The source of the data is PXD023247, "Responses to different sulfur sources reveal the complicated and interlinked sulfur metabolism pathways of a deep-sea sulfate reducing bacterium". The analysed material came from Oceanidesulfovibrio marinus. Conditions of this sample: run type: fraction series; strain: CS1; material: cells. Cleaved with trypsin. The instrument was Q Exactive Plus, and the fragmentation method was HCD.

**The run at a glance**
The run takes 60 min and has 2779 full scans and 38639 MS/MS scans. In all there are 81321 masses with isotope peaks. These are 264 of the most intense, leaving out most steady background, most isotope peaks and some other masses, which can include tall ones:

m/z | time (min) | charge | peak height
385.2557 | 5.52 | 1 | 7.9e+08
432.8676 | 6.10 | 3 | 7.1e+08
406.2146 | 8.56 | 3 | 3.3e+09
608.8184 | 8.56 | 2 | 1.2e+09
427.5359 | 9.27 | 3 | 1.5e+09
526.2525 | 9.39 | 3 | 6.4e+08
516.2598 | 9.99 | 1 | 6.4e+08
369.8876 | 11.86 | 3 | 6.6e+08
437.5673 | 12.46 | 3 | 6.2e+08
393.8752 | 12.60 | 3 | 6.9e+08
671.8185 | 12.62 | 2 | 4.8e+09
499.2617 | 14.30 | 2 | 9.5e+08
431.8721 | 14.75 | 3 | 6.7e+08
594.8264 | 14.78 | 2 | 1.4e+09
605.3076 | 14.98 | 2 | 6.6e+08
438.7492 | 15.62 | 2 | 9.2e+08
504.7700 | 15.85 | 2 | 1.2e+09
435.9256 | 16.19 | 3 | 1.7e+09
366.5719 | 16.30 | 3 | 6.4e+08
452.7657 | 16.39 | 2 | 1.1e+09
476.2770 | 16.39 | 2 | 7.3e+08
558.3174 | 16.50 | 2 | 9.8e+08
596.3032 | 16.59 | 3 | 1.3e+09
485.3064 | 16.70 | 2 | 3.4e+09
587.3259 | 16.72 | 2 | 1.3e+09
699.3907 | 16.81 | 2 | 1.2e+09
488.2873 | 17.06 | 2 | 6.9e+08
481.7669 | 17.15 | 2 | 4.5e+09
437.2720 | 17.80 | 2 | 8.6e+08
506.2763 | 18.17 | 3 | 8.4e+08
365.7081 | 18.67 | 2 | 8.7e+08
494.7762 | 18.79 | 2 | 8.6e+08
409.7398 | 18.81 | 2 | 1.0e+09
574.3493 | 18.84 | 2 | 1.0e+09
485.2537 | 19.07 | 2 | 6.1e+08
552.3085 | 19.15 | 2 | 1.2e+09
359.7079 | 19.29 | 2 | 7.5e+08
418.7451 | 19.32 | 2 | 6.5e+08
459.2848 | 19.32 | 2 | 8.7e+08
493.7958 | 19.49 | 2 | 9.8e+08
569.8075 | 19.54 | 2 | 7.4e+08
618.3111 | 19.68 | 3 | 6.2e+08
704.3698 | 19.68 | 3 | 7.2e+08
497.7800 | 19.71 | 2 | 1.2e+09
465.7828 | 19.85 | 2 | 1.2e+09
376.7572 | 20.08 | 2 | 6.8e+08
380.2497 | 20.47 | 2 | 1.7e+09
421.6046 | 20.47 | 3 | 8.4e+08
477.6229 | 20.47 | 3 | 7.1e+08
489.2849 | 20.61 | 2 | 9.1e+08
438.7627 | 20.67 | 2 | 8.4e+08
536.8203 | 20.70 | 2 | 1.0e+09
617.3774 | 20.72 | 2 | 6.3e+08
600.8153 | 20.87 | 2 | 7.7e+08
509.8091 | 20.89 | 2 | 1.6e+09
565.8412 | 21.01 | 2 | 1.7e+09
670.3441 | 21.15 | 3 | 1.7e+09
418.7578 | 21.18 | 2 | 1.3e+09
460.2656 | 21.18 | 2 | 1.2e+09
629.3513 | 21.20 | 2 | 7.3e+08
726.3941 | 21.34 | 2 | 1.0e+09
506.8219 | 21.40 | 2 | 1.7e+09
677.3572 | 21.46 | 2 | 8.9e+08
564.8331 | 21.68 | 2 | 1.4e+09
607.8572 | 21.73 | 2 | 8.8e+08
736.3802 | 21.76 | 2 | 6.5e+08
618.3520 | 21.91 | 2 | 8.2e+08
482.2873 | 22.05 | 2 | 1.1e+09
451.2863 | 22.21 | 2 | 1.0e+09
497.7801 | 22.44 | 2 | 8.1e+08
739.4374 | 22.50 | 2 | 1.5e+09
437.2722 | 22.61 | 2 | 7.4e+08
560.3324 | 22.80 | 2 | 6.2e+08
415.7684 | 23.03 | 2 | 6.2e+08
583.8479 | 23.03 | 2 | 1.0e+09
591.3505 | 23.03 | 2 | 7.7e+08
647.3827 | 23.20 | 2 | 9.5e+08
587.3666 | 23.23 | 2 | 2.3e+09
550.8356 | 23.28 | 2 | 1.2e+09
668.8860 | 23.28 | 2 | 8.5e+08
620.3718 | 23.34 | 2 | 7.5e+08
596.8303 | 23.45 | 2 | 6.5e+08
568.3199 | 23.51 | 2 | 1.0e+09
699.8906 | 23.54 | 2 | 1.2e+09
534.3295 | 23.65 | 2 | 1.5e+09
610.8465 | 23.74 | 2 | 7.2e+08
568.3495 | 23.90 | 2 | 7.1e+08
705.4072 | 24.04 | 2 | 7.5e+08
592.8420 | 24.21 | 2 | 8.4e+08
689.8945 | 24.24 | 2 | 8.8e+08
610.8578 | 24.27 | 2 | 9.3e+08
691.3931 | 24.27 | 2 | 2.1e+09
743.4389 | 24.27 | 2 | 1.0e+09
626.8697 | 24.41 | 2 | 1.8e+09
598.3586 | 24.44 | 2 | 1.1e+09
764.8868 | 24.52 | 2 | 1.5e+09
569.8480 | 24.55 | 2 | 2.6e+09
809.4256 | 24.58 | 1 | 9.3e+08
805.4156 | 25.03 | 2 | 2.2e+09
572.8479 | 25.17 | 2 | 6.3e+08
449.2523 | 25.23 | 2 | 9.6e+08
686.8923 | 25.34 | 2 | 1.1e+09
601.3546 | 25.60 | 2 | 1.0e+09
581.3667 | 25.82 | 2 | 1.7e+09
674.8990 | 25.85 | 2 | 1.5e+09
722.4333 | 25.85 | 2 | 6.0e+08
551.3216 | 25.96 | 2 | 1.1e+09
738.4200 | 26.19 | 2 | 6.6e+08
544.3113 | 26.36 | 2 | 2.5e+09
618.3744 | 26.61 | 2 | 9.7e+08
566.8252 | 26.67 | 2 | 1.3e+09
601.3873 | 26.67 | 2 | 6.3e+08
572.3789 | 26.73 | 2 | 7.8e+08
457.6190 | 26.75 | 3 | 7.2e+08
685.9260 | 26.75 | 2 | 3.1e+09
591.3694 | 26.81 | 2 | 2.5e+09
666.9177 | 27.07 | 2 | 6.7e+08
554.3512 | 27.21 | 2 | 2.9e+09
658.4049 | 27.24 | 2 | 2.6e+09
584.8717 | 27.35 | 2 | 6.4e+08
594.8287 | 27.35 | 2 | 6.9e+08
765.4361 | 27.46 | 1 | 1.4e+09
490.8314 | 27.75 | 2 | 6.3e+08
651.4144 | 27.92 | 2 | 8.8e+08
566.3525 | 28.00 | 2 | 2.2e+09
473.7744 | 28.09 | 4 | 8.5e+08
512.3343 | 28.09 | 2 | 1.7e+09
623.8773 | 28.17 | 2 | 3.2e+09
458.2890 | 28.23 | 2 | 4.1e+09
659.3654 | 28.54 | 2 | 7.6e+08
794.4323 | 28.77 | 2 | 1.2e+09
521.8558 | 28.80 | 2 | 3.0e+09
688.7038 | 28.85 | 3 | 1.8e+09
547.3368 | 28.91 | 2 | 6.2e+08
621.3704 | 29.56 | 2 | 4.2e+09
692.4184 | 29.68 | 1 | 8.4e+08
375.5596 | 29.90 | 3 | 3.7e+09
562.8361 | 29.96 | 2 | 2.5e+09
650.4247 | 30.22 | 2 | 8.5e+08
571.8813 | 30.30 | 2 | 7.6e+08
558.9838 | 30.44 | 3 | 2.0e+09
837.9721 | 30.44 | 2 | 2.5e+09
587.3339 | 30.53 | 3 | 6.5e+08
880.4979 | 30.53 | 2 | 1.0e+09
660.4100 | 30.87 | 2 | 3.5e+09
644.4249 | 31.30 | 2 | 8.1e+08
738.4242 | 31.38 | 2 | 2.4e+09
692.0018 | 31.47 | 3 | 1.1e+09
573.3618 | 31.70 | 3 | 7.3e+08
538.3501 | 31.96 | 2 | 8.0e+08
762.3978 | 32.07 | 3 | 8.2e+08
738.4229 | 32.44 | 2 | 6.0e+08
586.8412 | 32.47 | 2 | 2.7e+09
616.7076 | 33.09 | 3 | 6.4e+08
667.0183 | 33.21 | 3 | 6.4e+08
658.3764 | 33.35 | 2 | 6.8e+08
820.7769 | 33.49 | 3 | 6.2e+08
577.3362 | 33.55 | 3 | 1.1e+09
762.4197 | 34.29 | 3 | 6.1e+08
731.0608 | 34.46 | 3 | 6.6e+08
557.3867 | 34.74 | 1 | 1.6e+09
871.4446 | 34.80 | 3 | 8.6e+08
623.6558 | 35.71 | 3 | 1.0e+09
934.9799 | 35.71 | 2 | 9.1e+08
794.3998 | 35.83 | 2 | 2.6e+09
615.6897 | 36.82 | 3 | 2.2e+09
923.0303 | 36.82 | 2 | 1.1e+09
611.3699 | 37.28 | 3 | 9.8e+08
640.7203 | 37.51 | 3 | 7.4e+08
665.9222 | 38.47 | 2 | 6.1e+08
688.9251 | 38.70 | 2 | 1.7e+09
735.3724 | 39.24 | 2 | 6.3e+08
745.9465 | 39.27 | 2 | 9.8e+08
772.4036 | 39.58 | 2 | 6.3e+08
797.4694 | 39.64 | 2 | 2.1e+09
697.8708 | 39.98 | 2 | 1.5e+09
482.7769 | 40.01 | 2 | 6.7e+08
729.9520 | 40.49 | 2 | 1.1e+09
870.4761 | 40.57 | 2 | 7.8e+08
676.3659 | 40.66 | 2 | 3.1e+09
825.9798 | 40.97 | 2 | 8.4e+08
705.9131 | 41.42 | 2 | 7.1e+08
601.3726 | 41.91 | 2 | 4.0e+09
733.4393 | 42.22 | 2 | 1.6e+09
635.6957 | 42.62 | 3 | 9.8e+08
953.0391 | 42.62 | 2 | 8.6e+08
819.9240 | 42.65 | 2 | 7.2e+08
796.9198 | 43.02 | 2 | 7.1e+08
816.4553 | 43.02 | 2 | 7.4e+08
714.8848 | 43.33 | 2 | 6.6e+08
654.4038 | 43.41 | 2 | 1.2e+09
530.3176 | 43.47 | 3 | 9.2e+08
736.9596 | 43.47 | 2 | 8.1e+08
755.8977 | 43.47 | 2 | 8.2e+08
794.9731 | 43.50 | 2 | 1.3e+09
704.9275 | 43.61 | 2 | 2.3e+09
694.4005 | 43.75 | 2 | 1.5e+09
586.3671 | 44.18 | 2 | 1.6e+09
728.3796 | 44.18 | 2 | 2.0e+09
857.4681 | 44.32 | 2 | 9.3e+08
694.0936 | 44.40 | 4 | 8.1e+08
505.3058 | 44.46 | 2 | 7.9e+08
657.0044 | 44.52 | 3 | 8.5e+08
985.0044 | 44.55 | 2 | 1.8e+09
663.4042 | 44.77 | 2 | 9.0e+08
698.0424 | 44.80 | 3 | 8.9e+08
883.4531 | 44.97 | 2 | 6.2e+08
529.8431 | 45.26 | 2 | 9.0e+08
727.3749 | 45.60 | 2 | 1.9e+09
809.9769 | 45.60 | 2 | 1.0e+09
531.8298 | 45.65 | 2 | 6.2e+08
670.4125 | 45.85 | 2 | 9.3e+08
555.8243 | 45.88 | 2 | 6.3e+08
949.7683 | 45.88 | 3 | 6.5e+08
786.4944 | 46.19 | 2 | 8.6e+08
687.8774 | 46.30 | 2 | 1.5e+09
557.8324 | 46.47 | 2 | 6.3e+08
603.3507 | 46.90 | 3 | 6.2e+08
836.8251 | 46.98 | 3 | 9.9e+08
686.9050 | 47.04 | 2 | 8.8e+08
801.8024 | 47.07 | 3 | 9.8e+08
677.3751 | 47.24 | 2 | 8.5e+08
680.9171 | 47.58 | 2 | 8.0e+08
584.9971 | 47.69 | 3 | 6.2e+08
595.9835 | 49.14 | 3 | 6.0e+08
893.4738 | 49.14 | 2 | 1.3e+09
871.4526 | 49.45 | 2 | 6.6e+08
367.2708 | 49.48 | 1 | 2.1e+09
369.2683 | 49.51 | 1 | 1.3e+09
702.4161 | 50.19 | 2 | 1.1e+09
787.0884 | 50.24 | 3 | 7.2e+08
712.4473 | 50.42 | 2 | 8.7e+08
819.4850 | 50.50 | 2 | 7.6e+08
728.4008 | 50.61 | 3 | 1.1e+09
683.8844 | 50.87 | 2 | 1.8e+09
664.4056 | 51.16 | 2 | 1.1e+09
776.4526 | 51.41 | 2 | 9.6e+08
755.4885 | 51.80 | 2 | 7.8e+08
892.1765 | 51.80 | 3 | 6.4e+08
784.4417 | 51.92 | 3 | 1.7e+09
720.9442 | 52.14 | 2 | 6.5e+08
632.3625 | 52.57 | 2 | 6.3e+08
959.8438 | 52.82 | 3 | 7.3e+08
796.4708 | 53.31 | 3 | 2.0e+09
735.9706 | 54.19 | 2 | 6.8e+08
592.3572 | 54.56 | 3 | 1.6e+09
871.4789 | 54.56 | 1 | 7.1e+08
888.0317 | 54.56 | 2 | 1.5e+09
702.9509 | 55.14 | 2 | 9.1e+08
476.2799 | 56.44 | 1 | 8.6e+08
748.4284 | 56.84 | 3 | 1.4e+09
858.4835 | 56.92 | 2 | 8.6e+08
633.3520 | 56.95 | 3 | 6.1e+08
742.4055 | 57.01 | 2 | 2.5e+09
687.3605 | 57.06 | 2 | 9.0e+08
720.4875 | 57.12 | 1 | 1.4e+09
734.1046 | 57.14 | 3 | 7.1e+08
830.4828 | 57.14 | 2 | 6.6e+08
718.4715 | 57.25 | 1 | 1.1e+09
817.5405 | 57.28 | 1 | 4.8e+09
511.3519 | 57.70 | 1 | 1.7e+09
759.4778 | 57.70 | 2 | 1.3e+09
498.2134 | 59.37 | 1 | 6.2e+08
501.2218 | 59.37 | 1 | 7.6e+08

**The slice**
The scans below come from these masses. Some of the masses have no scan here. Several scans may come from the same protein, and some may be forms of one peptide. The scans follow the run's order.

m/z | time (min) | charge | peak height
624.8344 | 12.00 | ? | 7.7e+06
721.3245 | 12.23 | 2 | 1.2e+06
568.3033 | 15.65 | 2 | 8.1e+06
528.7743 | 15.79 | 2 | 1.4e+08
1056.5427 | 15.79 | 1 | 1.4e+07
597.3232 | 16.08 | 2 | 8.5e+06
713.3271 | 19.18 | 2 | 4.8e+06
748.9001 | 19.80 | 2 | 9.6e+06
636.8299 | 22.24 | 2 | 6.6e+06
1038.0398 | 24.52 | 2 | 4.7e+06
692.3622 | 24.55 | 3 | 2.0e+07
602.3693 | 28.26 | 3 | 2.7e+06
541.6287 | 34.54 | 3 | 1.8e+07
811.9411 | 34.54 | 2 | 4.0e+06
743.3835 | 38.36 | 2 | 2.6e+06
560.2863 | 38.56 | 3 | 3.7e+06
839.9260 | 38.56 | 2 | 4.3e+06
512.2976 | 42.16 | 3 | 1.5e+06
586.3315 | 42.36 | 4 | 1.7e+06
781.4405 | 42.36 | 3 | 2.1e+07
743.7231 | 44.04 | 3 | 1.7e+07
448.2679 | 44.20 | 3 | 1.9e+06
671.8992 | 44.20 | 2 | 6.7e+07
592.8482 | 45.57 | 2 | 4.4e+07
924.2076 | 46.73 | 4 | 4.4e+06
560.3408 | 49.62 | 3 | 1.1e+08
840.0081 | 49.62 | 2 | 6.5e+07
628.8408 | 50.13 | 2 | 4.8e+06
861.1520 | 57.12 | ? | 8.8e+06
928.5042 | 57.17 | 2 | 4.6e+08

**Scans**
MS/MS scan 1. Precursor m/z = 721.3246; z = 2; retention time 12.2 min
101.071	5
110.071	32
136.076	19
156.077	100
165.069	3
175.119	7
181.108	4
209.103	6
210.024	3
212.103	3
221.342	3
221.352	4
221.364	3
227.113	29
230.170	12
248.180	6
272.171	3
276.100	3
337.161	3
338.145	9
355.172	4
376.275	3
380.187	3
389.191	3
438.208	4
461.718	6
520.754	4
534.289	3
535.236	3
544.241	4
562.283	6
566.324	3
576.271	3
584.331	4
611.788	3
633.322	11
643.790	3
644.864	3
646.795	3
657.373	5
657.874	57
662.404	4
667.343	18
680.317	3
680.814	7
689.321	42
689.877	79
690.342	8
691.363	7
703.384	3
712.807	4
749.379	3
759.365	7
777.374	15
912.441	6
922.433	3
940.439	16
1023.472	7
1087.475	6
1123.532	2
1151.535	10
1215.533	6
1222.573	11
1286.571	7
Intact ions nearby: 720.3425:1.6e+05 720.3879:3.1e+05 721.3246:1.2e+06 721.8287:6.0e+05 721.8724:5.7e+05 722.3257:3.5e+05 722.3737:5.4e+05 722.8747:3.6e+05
Call: [TMT6plex]-SNMAGSYM[Oxidation]QAH
Estimated probability: 99%
Other candidates: -
Source protein: MBL fold metallo-hydrolase (E8L03_18580, A0ABX6NJG1)
Explained peaks:
ion	m/z
y1	156.077
p-CH4SO++	689.321
imm H	110.071
y2	227.113
imm Y	136.076
b7	940.439
b6	777.374
cleaved tag	230.170
b4	633.322
b10-CH4SO	1222.573
b9-CH4SO	1151.535
y3-NH3	338.145
b5	690.342
b10	1286.571
b8-CH4SO	1023.472
b6-H2O	759.365
a7	912.441
b9	1215.533
y2-H2O	209.103
b3	562.283
b8	1087.475
imm Q	101.071
y3	355.172
y4-CH4SO	438.208
p-NH3++	712.807
a6	749.379
y3-H2O	337.161
a3	534.289
b7-H2O	922.433
internal M[Oxidation]Q	276.100

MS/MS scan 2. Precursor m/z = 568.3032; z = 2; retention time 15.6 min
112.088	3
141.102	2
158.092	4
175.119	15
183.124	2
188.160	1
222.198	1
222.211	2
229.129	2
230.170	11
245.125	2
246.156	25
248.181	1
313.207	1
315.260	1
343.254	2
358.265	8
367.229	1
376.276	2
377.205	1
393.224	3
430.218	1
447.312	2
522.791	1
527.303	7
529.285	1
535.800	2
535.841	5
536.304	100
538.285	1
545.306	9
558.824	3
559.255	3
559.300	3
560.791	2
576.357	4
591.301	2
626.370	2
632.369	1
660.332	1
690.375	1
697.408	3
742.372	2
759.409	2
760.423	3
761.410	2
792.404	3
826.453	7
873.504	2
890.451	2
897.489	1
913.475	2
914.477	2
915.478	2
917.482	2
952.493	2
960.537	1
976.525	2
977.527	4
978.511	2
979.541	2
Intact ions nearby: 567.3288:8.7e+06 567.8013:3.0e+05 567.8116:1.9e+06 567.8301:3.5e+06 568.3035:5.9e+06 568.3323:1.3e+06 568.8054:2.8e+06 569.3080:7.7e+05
Call: [TMT6plex]-M[Oxidation]VDVAEAR
Estimated probability: 99%
Other candidates: -
Source protein: Ferrous iron transport protein B (feoB, A0ABX6NLI3)
Explained peaks:
ion	m/z
p-CH4SO++	536.304
y2	246.156
y1	175.119
cleaved tag	230.170
y5	545.306
b3-CH4SO	527.303
b6-CH4SO	826.453
y1-NH3	158.092
p-H2O++	559.300
b5-CH4SO	697.408
imm R-NH3	112.088
b6	890.451
b3	591.301
y2-NH3	229.129
y7-NH3	742.372
b4-CH4SO	626.370
b5	761.410
b7-CH4SO	897.489
b1	377.205
y6	660.332
b4	690.375

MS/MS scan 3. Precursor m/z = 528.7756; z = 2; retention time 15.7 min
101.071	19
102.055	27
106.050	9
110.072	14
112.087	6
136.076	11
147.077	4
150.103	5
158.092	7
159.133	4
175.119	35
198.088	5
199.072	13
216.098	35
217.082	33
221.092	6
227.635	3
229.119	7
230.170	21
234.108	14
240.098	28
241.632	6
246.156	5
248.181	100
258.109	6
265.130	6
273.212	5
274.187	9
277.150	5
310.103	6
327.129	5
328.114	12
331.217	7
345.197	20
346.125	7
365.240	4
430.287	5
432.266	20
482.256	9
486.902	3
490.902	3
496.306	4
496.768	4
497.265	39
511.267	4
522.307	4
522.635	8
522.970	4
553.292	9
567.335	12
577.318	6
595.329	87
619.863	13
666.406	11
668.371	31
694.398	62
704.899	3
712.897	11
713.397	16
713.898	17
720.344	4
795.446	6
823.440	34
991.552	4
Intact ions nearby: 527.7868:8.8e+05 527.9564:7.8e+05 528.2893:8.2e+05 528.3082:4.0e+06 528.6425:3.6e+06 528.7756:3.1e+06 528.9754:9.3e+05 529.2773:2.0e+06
Call: [TMT6plex]-TTYVEQS
Estimated probability: 98%
Other candidates: -
Source protein: Ferrous iron transport protein B (feoB, A0ABX6NLI3)
Explained peaks:
ion	m/z
b3	595.329
b4	694.398
y2-H2O	216.098
b5	823.440
y2-NH3	217.082
imm E	102.055
cleaved tag	230.170
b2	432.266
imm Q	101.071
y2	234.108
a3	567.335
imm Y	136.076
a4	666.406
y1	106.050
y3-NH3	346.125
b1	331.217
a5	795.446
b3-H2O	577.318

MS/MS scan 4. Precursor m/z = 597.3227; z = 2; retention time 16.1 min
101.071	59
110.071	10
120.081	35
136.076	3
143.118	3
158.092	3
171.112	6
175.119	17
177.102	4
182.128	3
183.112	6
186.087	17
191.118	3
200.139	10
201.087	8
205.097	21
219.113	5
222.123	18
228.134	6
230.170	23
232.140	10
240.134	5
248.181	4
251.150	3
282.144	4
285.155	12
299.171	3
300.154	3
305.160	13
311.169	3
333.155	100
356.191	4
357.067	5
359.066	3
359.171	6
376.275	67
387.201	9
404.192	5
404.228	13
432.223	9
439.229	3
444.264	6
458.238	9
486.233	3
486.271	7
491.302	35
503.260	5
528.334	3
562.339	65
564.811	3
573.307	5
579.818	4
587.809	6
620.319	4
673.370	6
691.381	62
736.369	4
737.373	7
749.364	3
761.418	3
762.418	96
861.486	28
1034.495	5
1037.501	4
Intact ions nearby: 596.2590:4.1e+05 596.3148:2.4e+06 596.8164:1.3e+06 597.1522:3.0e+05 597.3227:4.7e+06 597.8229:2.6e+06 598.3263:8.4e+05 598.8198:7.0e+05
Call: FGQVAEADK[TMT6plex]
Estimated probability: 99%
Other candidates: -
Source protein: Winged helix-turn-helix domain-containing protein (E8L03_01885, A0ABX6NAY9)
Explained peaks:
ion	m/z
b3	333.155
y5	762.418
y1	376.275
y3	562.339
y4	691.381
imm Q	101.071
y2	491.302
imm F	120.081
y6	861.486
cleaved tag	230.170
b2	205.097
internal GQ	186.087
a3	305.160
a4	404.228
internal GQV	285.155
internal QV-CO	200.139
b4	432.223
internal AE	201.087
y7-H2O++	486.271
y4-H2O	673.370
internal QV	228.134
internal VA	171.112
b5	503.260
a2	177.102
internal GQVA	356.191
internal VAE-H2O	282.144
internal GQ-CO	158.092
internal VAE	300.154
b5-NH3	486.233
internal QVA	299.171
internal VA-CO	143.118

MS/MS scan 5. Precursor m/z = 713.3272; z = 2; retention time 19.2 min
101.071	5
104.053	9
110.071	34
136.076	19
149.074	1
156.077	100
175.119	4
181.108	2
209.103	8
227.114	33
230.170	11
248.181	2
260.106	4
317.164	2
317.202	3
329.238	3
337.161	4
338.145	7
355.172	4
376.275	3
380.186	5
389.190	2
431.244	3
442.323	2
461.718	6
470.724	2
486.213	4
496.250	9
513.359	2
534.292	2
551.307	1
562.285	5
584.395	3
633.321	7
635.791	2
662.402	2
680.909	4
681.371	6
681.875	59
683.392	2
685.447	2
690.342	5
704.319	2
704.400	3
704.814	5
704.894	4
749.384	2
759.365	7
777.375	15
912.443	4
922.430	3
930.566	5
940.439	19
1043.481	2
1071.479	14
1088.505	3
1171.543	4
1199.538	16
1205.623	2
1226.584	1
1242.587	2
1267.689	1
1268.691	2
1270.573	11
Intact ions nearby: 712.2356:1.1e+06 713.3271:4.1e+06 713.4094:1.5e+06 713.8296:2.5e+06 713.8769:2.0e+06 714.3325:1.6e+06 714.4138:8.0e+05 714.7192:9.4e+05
Against scan 1, the neutral mass is about 15.99 Da lighter. The peaks in common include that scan's b3, b4, b5, b6, b7, y1, y2 and y3. Moved by the same mass: scan 1's b8 to 1071.479, b9 to 1199.538, b10 to 1270.573.
Call: [TMT6plex]-SNMAGSYMQAH
Estimated probability: 99%
Other candidates: -
Source protein: MBL fold metallo-hydrolase (E8L03_18580, A0ABX6NJG1)
Explained peaks:
ion	m/z
y1	156.077
imm H	110.071
y2	227.114
b7	940.439
imm Y	136.076
b9	1199.538
b6	777.375
b8	1071.479
b10	1270.573
cleaved tag	230.170
imm M	104.053
y2-H2O	209.103
y3-NH3	338.145
b6-H2O	759.365
b4	633.321
imm Q	101.071
b3	562.285
b5	690.342
p-NH3++	704.814
a7	912.443
internal MQ	260.106
y3	355.172
y4	486.213
a9	1171.543
y3-H2O	337.161
b7-H2O	922.430
b1	317.202
b2	431.244
a6	749.384
a8	1043.481
a10	1242.587
a3	534.292
p-H2O++	704.319

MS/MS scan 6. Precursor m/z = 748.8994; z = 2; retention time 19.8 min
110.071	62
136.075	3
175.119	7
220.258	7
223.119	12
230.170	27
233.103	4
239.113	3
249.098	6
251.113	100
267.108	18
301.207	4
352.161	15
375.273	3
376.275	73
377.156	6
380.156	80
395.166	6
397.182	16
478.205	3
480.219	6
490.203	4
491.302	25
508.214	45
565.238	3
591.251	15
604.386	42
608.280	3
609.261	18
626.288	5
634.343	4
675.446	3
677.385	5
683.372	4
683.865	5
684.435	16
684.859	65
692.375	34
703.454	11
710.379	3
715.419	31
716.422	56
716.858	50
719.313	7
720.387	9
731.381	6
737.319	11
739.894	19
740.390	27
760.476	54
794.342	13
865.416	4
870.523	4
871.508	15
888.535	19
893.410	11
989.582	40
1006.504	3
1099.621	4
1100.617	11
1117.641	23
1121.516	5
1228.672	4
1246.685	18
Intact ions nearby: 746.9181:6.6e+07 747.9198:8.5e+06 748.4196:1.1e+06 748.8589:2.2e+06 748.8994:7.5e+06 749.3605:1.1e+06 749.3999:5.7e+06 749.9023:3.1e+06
Call: [Acetyl]-AHEQTQGVLDK[TMT6plex]
Estimated probability: 99%
Other candidates: -
Source protein: Winged helix-turn-helix domain-containing protein (E8L03_01885, A0ABX6NAY9)
Explained peaks:
ion	m/z
b2	251.113
b3	380.156
y1	376.275
imm H	110.071
y5	760.476
b4	508.214
y3	604.386
y7	989.582
y10++	692.375
p-NH3++	740.390
cleaved tag	230.170
y2	491.302
y8	1117.641
p-H2O++	739.894
y6	888.535
internal HE	267.108
y9	1246.685
b5	609.261
b5-H2O	591.251
a3	352.161
y6-NH3	871.508
b7	794.342
a2	223.119
b6	737.319
y4	703.454
b8	893.410
y8-NH3	1100.617
b6-H2O	719.313
a4	480.219
internal HEQ	395.166
internal HE-H2O	249.098
internal HEQ-H2O	377.156
b10	1121.516
y10-NH3++	683.865
y9-H2O	1228.672
y8-H2O	1099.621
y10-H2O++	683.372
b2-H2O	233.103
a8	865.416
b4-H2O	490.203
y6-H2O	870.523
internal HE-CO	239.113
b9	1006.504

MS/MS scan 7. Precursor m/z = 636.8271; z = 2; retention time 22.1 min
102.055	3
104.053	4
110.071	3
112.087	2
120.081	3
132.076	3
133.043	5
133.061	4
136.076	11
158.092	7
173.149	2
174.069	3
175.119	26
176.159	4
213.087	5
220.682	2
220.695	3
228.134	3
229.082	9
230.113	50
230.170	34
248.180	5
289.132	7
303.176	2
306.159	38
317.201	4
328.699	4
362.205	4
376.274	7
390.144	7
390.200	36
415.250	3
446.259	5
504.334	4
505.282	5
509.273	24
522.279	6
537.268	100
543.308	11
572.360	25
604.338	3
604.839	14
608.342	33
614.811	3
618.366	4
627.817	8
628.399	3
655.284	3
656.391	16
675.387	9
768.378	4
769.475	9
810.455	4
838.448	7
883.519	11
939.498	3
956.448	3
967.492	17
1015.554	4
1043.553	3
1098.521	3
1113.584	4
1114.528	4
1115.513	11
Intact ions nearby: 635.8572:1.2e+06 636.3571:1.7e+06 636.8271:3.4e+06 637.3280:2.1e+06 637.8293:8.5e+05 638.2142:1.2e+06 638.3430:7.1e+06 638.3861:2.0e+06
Call: [TMT6plex]-SSTLGYEMR
Estimated probability: 99%
Other candidates: -
Source protein: MBL fold metallo-hydrolase (E8L03_18580, A0ABX6NJG1)
Explained peaks:
ion	m/z
y2	306.159
cleaved tag	230.170
y1	175.119
b7	967.492
imm Y	136.076
b5	675.387
p-H2O++	627.817
y2-NH3	289.132
y1-NH3	158.092
b6	838.448
b3	505.282
y6	768.378
b1	317.201
imm M	104.053
b4	618.366
a6	810.455
b8	1098.521
a7	939.498
y8	956.448
y5	655.284
imm E	102.055
imm R-NH3	112.087

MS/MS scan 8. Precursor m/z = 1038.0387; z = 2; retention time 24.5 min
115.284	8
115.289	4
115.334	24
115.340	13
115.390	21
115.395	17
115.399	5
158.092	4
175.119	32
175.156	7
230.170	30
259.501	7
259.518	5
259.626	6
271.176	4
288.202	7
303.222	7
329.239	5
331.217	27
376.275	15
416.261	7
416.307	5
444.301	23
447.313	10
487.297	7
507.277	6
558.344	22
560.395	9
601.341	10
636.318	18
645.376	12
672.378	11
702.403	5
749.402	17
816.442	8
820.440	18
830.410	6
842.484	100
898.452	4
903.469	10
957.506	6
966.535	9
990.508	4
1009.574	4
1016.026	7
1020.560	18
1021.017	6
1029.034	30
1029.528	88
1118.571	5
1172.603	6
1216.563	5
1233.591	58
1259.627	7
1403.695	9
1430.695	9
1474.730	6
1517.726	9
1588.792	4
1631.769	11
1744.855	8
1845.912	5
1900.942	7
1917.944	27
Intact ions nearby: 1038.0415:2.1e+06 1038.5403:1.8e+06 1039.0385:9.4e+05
Call: [TMT6plex]-TLNSGNSSQDGLANAQLR
Estimated probability: 99%
Other candidates: -
Source protein: Motility protein (DQK91_14700, A0A6P1ZEW8)
Explained peaks:
ion	m/z
y8	842.484
p-NH3++	1029.528
b10	1233.591
y1	175.119
cleaved tag	230.170
p-H2O++	1029.034
b1	331.217
b2	444.301
b3	558.344
b4	645.376
y16	1631.769
y6	672.378
y5	601.341
b7	903.469
y14	1430.695
y15	1517.726
b12	1403.695
b6	816.442
y17	1744.855
b17	1900.942
y4	487.297
y3	416.261
y2	288.202
a1	303.222
y12	1259.627
b13	1474.730
y9	957.506
y11	1172.603
b10-NH3	1216.563
b9	1118.571
b5	702.403
a2	416.307
b8	990.508
y2-NH3	271.176
y1-NH3	158.092

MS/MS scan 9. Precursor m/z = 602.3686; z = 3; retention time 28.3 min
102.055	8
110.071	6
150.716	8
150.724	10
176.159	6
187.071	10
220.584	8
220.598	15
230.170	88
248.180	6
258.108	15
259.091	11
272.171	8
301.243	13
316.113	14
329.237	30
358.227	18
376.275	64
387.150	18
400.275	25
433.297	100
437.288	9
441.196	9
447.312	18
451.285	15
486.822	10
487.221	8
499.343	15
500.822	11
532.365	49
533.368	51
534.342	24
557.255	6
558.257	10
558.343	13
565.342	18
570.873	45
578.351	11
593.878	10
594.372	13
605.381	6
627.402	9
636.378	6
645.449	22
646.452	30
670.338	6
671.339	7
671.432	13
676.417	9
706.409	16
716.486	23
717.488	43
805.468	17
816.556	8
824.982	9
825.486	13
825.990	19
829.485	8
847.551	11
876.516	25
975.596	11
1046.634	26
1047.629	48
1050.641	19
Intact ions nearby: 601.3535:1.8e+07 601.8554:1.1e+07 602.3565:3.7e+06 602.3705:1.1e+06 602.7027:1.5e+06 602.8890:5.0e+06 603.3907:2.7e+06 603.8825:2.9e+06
Call: [TMT6plex]-K[TMT6plex]QWVEAASAK[TMT6plex]
Estimated probability: 99%
Other candidates: -
Source protein: Winged helix-turn-helix domain-containing protein (E8L03_01885, A0ABX6NAY9)
Explained peaks:
ion	m/z
cleaved tag	230.170
y1	376.275
y3	534.342
b5++	565.342
y2	447.312
y6	805.468
b9-H2O++	706.409
b3++	451.285
b4++	500.822
y5	676.417
imm E	102.055
b7++	636.378
y4	605.381

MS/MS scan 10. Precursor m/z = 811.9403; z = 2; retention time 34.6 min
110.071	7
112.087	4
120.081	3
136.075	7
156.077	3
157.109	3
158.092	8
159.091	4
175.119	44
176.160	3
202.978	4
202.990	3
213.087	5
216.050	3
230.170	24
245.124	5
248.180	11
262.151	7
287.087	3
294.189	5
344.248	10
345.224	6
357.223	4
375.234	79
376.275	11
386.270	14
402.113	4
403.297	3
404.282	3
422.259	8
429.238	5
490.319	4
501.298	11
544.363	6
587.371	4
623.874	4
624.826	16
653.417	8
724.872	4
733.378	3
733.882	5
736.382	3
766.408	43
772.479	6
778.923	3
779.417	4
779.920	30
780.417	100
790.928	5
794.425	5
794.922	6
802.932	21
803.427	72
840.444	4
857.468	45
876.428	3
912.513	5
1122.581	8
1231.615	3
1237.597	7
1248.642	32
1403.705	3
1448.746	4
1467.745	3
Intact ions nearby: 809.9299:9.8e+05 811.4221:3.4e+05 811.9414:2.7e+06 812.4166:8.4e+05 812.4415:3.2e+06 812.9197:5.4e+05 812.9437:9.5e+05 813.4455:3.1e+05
Call: [TMT6plex]-RDIQDYLDISR
Estimated probability: 99%
Other candidates: -
Source protein: MBL fold metallo-hydrolase (E8L03_18580, A0ABX6NJG1)
Explained peaks:
ion	m/z
y3	375.234
p-NH3++	803.427
b5	857.468
y1	175.119
y6	766.408
b8	1248.642
cleaved tag	230.170
p-H2O++	802.932
b8++	624.826
b1	386.270
b2	501.298
y1-NH3	158.092
y9	1122.581
y2	262.151
imm Y	136.075
y10	1237.597
b5++	429.238
y2-NH3	245.124
imm R-NH3	112.087
b10	1448.746
b5-NH3	840.444
y3-H2O	357.223
b8-NH3	1231.615
y1-H2O	157.109

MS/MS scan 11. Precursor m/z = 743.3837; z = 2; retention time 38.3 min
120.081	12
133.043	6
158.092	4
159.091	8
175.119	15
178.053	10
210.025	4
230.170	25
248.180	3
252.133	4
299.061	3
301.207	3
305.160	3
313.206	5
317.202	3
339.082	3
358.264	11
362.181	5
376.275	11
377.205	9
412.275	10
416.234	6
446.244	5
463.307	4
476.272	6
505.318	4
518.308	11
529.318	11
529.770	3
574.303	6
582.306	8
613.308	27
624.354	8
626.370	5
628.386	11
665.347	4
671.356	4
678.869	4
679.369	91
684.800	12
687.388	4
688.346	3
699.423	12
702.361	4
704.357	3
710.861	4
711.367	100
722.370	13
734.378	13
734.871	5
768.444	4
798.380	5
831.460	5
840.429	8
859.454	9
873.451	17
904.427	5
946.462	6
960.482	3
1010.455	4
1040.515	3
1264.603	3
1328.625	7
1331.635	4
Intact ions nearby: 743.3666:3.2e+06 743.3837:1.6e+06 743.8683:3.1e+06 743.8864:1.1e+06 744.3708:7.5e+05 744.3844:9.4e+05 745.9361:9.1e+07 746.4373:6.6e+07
Call: [TMT6plex]-SEQIAN[Deamidated]SFFGR
Estimated probability: 98%
Other candidates: -
Source protein: Ferrous iron transport protein B (feoB, A0ABX6NLI3)
Explained peaks:
ion	m/z
y5	613.308
cleaved tag	230.170
b6	873.451
y1	175.119
p-H2O++	734.378
imm F	120.081
b3	574.303
b2	446.244
p-NH3++	734.871
y3-NH3	362.181
b4	687.388
y1-NH3	158.092
b1	317.202
b7	960.482
y9	1040.515

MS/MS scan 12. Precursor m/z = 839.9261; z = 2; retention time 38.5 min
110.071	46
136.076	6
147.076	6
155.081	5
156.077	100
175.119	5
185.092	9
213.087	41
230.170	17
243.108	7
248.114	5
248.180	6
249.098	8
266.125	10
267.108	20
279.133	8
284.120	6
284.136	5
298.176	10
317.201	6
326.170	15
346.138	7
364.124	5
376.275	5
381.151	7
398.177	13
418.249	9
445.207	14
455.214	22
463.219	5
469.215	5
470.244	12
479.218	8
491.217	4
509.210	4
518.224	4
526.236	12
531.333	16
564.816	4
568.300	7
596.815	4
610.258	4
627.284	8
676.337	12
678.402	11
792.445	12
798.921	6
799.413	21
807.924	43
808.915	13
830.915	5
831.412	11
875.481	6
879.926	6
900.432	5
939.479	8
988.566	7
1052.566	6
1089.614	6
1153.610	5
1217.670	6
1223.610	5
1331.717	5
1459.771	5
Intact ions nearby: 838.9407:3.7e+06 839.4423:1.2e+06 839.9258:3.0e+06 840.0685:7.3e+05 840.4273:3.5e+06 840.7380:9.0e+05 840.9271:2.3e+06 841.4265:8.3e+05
Call: [TMT6plex]-STIFNM[Oxidation]LTGANQH
Estimated probability: 99%
Other candidates: -
Source protein: Ferrous iron transport protein B (feoB, A0ABX6NLI3)
Explained peaks:
ion	m/z
y1	156.077
imm H	110.071
p-CH4SO++	807.924
y2-NH3	267.108
cleaved tag	230.170
b3	531.333
y3	398.177
b5	792.445
y5	526.236
p-NH3++	831.412
b4	678.402
y2-H2O	266.125
b2	418.249
b6	939.479
y6	627.284
y3-NH3	381.151
b7-CH4SO	988.566
internal NQ	243.108
b6-CH4SO	875.481
b7	1052.566
b8-CH4SO	1089.614
b1	317.201
b10-CH4SO	1217.670
b12-CH4SO	1459.771
y4	469.215
b8	1153.610
y2	284.136
p-H2O++	830.915
b11-CH4SO	1331.717
y5-NH3	509.210
y6-NH3	610.258

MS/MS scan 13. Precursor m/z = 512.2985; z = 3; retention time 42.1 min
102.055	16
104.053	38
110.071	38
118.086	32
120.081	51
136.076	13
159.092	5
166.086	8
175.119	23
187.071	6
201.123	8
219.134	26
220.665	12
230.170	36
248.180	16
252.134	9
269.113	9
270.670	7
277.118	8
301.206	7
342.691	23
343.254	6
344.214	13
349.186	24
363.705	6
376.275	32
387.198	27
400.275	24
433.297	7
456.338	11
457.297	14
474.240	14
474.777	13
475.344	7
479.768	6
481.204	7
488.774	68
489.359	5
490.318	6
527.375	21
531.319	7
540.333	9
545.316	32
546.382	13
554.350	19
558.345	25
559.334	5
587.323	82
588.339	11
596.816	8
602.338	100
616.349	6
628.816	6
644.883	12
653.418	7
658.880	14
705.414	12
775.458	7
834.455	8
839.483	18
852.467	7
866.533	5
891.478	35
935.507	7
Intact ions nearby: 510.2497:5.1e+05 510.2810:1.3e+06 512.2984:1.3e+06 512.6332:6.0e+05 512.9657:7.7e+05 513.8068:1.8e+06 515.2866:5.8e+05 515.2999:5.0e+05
Call: [TMT6plex]-AVPGVGEHINITV
Estimated probability: 99%
Other candidates: -
Source protein: Motility protein (DQK91_14700, A0A6P1ZEW8)
Explained peaks:
ion	m/z
b10++	602.338
b8++	488.774
imm H	110.071
cleaved tag	230.170
y1	118.086
b9++	545.316
y2	219.134
b2	400.275
b4	554.350
b7	839.483
imm E	102.055
b11++	658.880
y2-H2O	201.123
b5	653.418
b1	301.206
b8-H2O++	479.768

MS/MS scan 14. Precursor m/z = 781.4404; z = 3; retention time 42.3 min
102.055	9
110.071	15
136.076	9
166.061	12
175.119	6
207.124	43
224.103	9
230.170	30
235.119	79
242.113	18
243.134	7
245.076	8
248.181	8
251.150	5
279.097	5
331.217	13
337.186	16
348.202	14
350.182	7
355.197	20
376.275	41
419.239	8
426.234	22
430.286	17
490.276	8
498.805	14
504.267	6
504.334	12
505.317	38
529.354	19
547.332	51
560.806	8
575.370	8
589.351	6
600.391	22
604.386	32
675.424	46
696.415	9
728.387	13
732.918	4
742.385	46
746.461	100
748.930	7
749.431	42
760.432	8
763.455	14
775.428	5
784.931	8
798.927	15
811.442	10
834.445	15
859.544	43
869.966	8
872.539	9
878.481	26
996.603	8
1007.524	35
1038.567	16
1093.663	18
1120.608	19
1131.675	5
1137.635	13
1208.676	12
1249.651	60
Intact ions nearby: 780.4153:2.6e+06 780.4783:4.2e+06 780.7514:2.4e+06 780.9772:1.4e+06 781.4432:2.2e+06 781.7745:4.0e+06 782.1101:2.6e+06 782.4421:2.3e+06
Call: [TMT6plex]-TVVAYDELEPHIAAVEK[TMT6plex]
Estimated probability: 99%
Other candidates: -
Source protein: Ferrous iron transport protein B (feoB, A0ABX6NLI3)
Explained peaks:
ion	m/z
y5	746.461
internal PH	235.119
b9	1249.651
y8++	547.332
b11++	742.385
y4	675.424
internal PH-CO	207.124
y6	859.544
y1	376.275
y2	505.317
b7	1007.524
y3	604.386
cleaved tag	230.170
b6	878.481
b4	600.391
b3	529.354
b8	1120.608
y8	1093.663
b2	430.286
b12++	798.927
b13++	834.445
imm H	110.071
internal PHI	348.202
b5	763.455
y7++	498.805
b1	331.217
imm E	102.055
imm Y	136.076
internal PHIA	419.239
b14++	869.966
y7	996.603
internal DE	245.076
internal PHIAA	490.276
internal EL	243.134
internal YD	279.097
p-H2O+++	775.428
internal HI	251.150
y11++	732.918

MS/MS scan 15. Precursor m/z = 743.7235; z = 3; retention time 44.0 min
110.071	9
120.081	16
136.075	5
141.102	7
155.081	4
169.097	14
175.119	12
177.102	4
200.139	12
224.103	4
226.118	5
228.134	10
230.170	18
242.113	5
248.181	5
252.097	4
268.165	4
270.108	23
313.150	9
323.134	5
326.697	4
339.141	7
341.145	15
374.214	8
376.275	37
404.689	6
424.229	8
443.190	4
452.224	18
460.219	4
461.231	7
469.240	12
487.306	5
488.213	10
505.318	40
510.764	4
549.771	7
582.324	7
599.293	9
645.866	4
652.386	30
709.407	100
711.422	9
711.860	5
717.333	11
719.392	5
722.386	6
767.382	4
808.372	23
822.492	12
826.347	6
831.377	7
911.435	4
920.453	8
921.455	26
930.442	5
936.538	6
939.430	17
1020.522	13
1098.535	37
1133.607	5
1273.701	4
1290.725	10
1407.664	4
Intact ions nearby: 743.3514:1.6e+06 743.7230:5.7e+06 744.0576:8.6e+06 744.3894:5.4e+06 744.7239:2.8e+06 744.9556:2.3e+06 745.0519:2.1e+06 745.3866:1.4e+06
Call: DGPAFGGSHIPGSLNIGFEK[TMT6plex]
Estimated probability: 99%
Other candidates: -
Source protein: MBL fold metallo-hydrolase (E8L03_18580, A0ABX6NJG1)
Explained peaks:
ion	m/z
y4	709.407
y2	505.318
y1	376.275
y3	652.386
b3	270.108
cleaved tag	230.170
b10	939.430
imm F	120.081
b4	341.145
internal PA	169.097
internal PGSLN	469.240
internal LN-CO	200.139
y5	822.492
y10	1290.725
b5	488.213
internal LN	228.134
a4	313.150
imm H	110.071
internal PA-CO	141.102
internal GGSH	339.141
internal PGSLNI	582.324
y6	936.538
b9	826.347
b4-H2O	323.134
a3	242.113
internal GPA	226.118
y2-H2O	487.306
internal GP	155.081
a10	911.435
y10++	645.866
b3-H2O	252.097
b15	1407.664
a5	460.219
internal IPG	268.165
y10-NH3	1273.701
y3++	326.697

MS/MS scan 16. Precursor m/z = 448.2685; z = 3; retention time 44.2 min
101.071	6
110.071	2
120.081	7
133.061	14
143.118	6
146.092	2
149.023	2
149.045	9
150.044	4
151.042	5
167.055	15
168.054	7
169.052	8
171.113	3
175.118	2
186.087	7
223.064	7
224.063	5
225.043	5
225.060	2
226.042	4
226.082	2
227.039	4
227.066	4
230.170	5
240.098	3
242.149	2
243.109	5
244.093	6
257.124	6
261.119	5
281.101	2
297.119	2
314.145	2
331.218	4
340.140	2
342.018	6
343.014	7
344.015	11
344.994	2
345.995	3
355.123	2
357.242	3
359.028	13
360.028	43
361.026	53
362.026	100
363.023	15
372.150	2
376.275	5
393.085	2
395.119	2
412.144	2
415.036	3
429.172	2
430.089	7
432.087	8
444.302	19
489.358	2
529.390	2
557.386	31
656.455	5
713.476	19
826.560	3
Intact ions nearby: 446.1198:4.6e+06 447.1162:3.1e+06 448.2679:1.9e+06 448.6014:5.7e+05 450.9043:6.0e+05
Call: [TMT6plex]-TILVGLAGQQN
Estimated probability: 99%
Other candidates: -
Source protein: Ferrous iron transport protein B (feoB, A0ABX6NLI3)
Explained peaks:
ion	m/z
b3	557.386
b5	713.476
b2	444.302
y1	133.061
imm Q	101.071
y2-NH3	244.093
internal AGQ	257.124
y2	261.119
y2-H2O	243.109
cleaved tag	230.170
b4	656.455
b1	331.218
b6	826.560
internal GLA	242.149
internal GQQ	314.145
a3	529.390
y4-NH3	429.172
y3-NH3	372.150

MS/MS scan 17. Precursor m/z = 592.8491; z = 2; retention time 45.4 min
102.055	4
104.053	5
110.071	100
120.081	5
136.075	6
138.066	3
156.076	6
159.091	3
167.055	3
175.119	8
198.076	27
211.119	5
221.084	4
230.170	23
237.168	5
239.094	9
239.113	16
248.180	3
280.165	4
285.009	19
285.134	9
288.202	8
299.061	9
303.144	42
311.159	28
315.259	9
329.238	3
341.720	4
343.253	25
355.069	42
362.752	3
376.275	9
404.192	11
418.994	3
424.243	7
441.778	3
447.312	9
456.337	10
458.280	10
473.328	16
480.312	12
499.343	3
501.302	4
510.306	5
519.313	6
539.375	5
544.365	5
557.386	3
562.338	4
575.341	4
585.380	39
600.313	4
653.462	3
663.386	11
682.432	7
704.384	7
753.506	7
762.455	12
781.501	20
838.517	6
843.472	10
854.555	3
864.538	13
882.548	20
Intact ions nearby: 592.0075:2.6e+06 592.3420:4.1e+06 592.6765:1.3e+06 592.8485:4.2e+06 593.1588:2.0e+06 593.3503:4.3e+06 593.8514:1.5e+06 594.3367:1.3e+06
Call: [TMT6plex]-LLEPVTHF
Estimated probability: 99%
Other candidates: -
Source protein: Ferrous iron transport protein B (feoB, A0ABX6NLI3)
Explained peaks:
ion	m/z
imm H	110.071
y2	303.144
b3	585.380
b1	343.253
cleaved tag	230.170
b5	781.501
b6	882.548
internal TH	239.113
b6-H2O	864.538
y3	404.192
b2	456.337
y2-H2O	285.134
a1	315.259
b4	682.432
a5	753.506
imm F	120.081
internal TH-CO	211.119
b7++	510.306
imm E	102.055
y5	600.313
b7-H2O++	501.302
a6	854.555
a3	557.386

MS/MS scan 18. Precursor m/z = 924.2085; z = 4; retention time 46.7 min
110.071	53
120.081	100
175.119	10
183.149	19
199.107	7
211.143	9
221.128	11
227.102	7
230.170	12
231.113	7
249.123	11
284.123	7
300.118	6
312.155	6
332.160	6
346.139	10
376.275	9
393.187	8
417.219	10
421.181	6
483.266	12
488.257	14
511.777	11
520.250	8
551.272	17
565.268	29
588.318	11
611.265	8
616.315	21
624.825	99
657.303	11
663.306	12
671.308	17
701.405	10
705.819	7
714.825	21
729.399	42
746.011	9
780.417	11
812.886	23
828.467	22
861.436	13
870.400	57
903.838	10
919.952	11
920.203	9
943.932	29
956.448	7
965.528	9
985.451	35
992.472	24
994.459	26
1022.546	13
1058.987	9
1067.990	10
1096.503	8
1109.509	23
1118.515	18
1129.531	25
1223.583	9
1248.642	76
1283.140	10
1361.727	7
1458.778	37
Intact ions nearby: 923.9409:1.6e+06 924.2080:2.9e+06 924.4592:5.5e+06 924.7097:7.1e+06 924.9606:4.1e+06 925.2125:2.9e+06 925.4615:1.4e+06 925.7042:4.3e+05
Call: [TMT6plex]-TGAEIC[Carbamidomethyl]MHPDSPVDFTFTPLPEGHVLQAGNAR
Estimated probability: 99%
Other candidates: -
Source protein: MBL fold metallo-hydrolase (E8L03_18580, A0ABX6NJG1)
Explained peaks:
ion	m/z
imm F	120.081
y12++	624.825
y12	1248.642
b14++	870.400
imm H	110.071
y7	729.399
y14	1458.778
b16-H2O++	985.451
b15++	943.932
b8++	565.268
b16++	994.459
b8	1129.531
b7	992.472
b13++	812.886
b18-H2O++	1109.509
y8	828.467
y6	616.315
b11++	714.825
internal PL-CO	183.149
b18++	1118.515
b10++	671.308
y5	488.257
b6	861.436
y10	1022.546
y9++	483.266
cleaved tag	230.170
y10++	511.777
p-NH3++++	919.952
y15++	780.417
b4	588.318
internal FT	249.123
internal FT-CO	221.128
b17++	1067.990
y4	417.219
y1	175.119
b5	701.405
y24++	1283.140
y9	965.528
b17-H2O++	1058.987
p-NH3++++ iso1	920.203
internal PL	211.143
b20++	1223.583
internal PEGHV	520.250
internal PDSPVD	611.265
internal FT-H2O	231.113
internal PEG	284.123
b11-H2O++	705.819
internal PE	227.102
y13	1361.727
internal TP	199.107
internal PVD	312.155
internal PDS	300.118
internal PEGH	421.181

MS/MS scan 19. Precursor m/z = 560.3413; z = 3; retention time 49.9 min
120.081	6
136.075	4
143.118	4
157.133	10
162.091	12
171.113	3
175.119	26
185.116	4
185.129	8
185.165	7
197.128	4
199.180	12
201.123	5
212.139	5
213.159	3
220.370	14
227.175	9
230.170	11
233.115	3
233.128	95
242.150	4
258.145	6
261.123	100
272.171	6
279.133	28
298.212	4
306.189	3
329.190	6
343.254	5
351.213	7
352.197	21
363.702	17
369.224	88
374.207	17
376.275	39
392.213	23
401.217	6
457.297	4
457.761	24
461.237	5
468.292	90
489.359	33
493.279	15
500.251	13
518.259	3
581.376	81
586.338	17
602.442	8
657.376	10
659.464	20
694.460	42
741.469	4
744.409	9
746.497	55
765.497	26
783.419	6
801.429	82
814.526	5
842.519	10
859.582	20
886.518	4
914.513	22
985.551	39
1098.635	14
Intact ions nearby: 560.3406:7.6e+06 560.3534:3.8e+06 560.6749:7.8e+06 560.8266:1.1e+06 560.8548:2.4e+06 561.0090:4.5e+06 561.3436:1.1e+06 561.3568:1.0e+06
Call: [TMT6plex]-LNEASGLALIVPPR
Estimated probability: 99%
Other candidates: -
Source protein: Ferrous iron transport protein B (feoB, A0ABX6NLI3)
Explained peaks:
ion	m/z
y4	468.292
y3	369.224
b6	801.429
y5	581.376
y6	694.460
b8	985.551
y1	175.119
y7	765.497
b7	914.513
y3-NH3	352.197
b3	586.338
b9	1098.635
internal LI-CO	199.180
cleaved tag	230.170
b4	657.376
internal LA-CO	157.133
internal LI	227.175
b5	744.409
internal LA	185.129
internal IV-CO	185.165
y3-H2O	351.213
internal SGL	258.145
b6-H2O	783.419
y2	272.171
b1	343.254
internal LAL	298.212
internal VP	197.128
a7	886.518
b2	457.297
internal GL-CO	143.118
y3++	185.116
internal GLA	242.150
internal IV	213.159
internal GL	171.113

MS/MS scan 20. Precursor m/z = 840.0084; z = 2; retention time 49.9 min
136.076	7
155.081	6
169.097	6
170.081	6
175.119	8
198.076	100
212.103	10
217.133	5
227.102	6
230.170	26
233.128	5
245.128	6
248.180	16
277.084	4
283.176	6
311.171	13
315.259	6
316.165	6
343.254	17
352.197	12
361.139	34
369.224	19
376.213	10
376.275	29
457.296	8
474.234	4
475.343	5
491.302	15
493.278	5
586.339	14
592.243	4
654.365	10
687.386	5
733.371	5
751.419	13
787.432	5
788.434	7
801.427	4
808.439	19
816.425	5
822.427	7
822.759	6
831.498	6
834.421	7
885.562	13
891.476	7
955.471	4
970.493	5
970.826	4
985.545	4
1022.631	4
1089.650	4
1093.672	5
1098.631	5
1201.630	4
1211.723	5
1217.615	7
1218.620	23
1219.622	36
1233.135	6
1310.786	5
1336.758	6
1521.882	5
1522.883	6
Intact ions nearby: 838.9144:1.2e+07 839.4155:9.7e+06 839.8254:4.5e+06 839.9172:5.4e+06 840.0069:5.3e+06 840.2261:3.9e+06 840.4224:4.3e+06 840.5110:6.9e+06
The same neutral mass as scan 19, in a different charge state and at about the same time. Shared peaks include scan 19's b1, b2, b3, b6, b8, b9, y1 and y3.
Call: [TMT6plex]-LNEASGLALIVPPR
Estimated probability: 99%
Other candidates: -
Source protein: Ferrous iron transport protein B (feoB, A0ABX6NLI3)
Explained peaks:
ion	m/z
cleaved tag	230.170
y3	369.224
b1	343.254
b3	586.339
y3-NH3	352.197
y1	175.119
b2	457.296
a1	315.259
y13	1336.758
p-NH3++	831.498
b11	1310.786
b9	1098.631
b10	1211.723
y11	1093.672
b6	801.427
b8	985.545
y10	1022.631

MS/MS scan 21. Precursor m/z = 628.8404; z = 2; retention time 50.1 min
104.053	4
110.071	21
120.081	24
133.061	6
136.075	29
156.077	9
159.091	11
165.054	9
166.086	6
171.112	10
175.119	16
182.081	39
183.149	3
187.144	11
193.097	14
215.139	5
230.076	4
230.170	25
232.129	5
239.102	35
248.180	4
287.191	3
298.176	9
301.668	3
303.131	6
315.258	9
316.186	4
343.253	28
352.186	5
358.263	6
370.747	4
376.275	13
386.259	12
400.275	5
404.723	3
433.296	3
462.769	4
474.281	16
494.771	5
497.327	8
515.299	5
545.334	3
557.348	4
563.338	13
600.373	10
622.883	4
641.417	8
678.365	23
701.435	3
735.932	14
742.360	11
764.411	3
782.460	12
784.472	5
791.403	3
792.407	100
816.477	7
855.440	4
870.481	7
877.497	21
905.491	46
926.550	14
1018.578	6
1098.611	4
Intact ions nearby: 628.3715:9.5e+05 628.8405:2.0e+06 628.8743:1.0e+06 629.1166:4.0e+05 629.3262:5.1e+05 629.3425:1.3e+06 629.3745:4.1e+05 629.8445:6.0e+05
Call: [TMT6plex]-IGYDNILGY
Estimated probability: 99%
Other candidates: -
Source protein: MBL fold metallo-hydrolase (E8L03_18580, A0ABX6NJG1)
Explained peaks:
ion	m/z
b5	792.407
b6	905.491
y1	182.081
y2	239.102
imm Y	136.075
b1	343.253
cleaved tag	230.170
b4	678.365
a6	877.497
b3	563.338
internal LG	171.112
a1	315.258
b7	1018.578
b2	400.275
y3	352.186
internal DN	230.076
a5	764.411

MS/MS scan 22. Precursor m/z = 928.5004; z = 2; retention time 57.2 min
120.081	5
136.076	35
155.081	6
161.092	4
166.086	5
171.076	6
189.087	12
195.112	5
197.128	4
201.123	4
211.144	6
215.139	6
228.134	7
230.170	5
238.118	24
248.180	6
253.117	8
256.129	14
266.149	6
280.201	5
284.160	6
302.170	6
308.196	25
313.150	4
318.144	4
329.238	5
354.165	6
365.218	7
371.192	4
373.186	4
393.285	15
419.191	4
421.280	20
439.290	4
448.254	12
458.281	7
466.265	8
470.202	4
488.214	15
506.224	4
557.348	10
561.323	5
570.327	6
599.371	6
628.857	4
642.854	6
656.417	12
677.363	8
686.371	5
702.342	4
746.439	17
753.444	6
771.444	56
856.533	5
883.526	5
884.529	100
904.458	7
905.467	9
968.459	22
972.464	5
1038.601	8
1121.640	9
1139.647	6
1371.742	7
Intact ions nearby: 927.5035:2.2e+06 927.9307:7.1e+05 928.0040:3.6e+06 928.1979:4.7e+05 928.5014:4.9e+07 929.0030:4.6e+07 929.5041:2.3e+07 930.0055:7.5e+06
Call: [TMT6plex]-VEVVDLPGTYSLTSF
Estimated probability: 99%
Other candidates: -
Source protein: Ferrous iron transport protein B (feoB, A0ABX6NLI3)
Explained peaks:
ion	m/z
b6	884.529
b5	771.444
imm Y	136.076
internal PGT-H2O	238.118
internal PGT	256.129
internal TS	189.087
b4	656.417
b3	557.348
b9-H2O	1121.640
y2	253.117
b8	1038.601
b11-H2O	1371.742
b2	458.281
b9	1139.647
internal PG	155.081
internal SLT-H2O	284.160
internal TS-H2O	171.076
internal LT	215.139
y3	354.165
internal SLT	302.170
internal LP	211.144
cleaved tag	230.170
a6	856.533
imm F	120.081
y9	972.464
b1	329.238
y1	166.086
internal SL	201.123
internal PGTYS	506.224
internal LT-H2O	197.128
internal PGTY	419.191
internal TS-CO	161.092

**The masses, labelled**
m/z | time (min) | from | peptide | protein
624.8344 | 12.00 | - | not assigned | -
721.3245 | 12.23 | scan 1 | [TMT6plex]-SNMAGSYM[Oxidation]QAH | MBL fold metallo-hydrolase (A0ABX6NJG1)
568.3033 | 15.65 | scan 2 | [TMT6plex]-M[Oxidation]VDVAEAR | feoB
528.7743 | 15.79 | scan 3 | [TMT6plex]-TTYVEQS | feoB
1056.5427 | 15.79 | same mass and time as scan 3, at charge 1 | [TMT6plex]-TTYVEQS | feoB
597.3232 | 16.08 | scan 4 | FGQVAEADK[TMT6plex] | Winged helix-turn-helix domain-containing protein (A0ABX6NAY9)
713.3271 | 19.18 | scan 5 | [TMT6plex]-SNMAGSYMQAH | MBL fold metallo-hydrolase (A0ABX6NJG1)
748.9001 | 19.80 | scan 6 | [Acetyl]-AHEQTQGVLDK[TMT6plex] | Winged helix-turn-helix domain-containing protein (A0ABX6NAY9)
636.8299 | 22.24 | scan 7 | [TMT6plex]-SSTLGYEMR | MBL fold metallo-hydrolase (A0ABX6NJG1)
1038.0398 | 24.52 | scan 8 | [TMT6plex]-TLNSGNSSQDGLANAQLR | Motility protein (A0A6P1ZEW8)
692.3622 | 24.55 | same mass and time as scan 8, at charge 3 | [TMT6plex]-TLNSGNSSQDGLANAQLR | Motility protein (A0A6P1ZEW8)
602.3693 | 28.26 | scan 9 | [TMT6plex]-K[TMT6plex]QWVEAASAK[TMT6plex] | Winged helix-turn-helix domain-containing protein (A0ABX6NAY9)
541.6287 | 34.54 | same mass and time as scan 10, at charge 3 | [TMT6plex]-RDIQDYLDISR | MBL fold metallo-hydrolase (A0ABX6NJG1)
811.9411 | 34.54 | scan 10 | [TMT6plex]-RDIQDYLDISR | MBL fold metallo-hydrolase (A0ABX6NJG1)
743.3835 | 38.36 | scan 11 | [TMT6plex]-SEQIAN[Deamidated]SFFGR | feoB
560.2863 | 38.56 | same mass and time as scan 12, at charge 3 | [TMT6plex]-STIFNM[Oxidation]LTGANQH | feoB
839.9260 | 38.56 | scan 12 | [TMT6plex]-STIFNM[Oxidation]LTGANQH | feoB
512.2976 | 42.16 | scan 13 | [TMT6plex]-AVPGVGEHINITV | Motility protein (A0A6P1ZEW8)
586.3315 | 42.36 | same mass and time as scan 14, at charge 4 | [TMT6plex]-TVVAYDELEPHIAAVEK[TMT6plex] | feoB
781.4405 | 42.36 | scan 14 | [TMT6plex]-TVVAYDELEPHIAAVEK[TMT6plex] | feoB
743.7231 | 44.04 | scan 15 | DGPAFGGSHIPGSLNIGFEK[TMT6plex] | MBL fold metallo-hydrolase (A0ABX6NJG1)
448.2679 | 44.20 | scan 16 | [TMT6plex]-TILVGLAGQQN | feoB
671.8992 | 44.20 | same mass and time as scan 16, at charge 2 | [TMT6plex]-TILVGLAGQQN | feoB
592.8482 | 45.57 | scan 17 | [TMT6plex]-LLEPVTHF | feoB
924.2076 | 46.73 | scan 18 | [TMT6plex]-TGAEIC[Carbamidomethyl]MHPDSPVDFTFTPLPEGHVLQAGNAR | MBL fold metallo-hydrolase (A0ABX6NJG1)
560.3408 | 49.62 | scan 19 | [TMT6plex]-LNEASGLALIVPPR | feoB
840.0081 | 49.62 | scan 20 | [TMT6plex]-LNEASGLALIVPPR | feoB
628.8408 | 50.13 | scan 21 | [TMT6plex]-IGYDNILGY | MBL fold metallo-hydrolase (A0ABX6NJG1)
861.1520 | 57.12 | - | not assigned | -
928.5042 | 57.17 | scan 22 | [TMT6plex]-VEVVDLPGTYSLTSF | feoB

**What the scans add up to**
- Scans 1, 5, 7, 10, 15, 18 and 21: 6 peptides of MBL fold metallo-hydrolase (E8L03_18580, A0ABX6NJG1). These scans cover residues 33-43, 72-103, 198-206, 277-296, 332-340 and 426-436 of its 462 residues.
- Scans 2, 3, 11, 12, 14, 16, 17, 19, 20 and 22: 9 peptides of Ferrous iron transport protein B (feoB, A0ABX6NLI3). These scans cover residues 6-16, 20-32, 55-69, 120-127, 177-193, 195-208, 661-671, 675-682 and 829-835 of its 835 residues.
- Scans 4, 6 and 9: 3 peptides of Winged helix-turn-helix domain-containing protein (E8L03_01885, A0ABX6NAY9). These scans cover residues 2-12, 23-32 and 78-86 of its 103 residues.
- Scans 8 and 13: 2 peptides of Motility protein (DQK91_14700, A0A6P1ZEW8). These scans cover residues 30-47 and 63-75 of its 75 residues.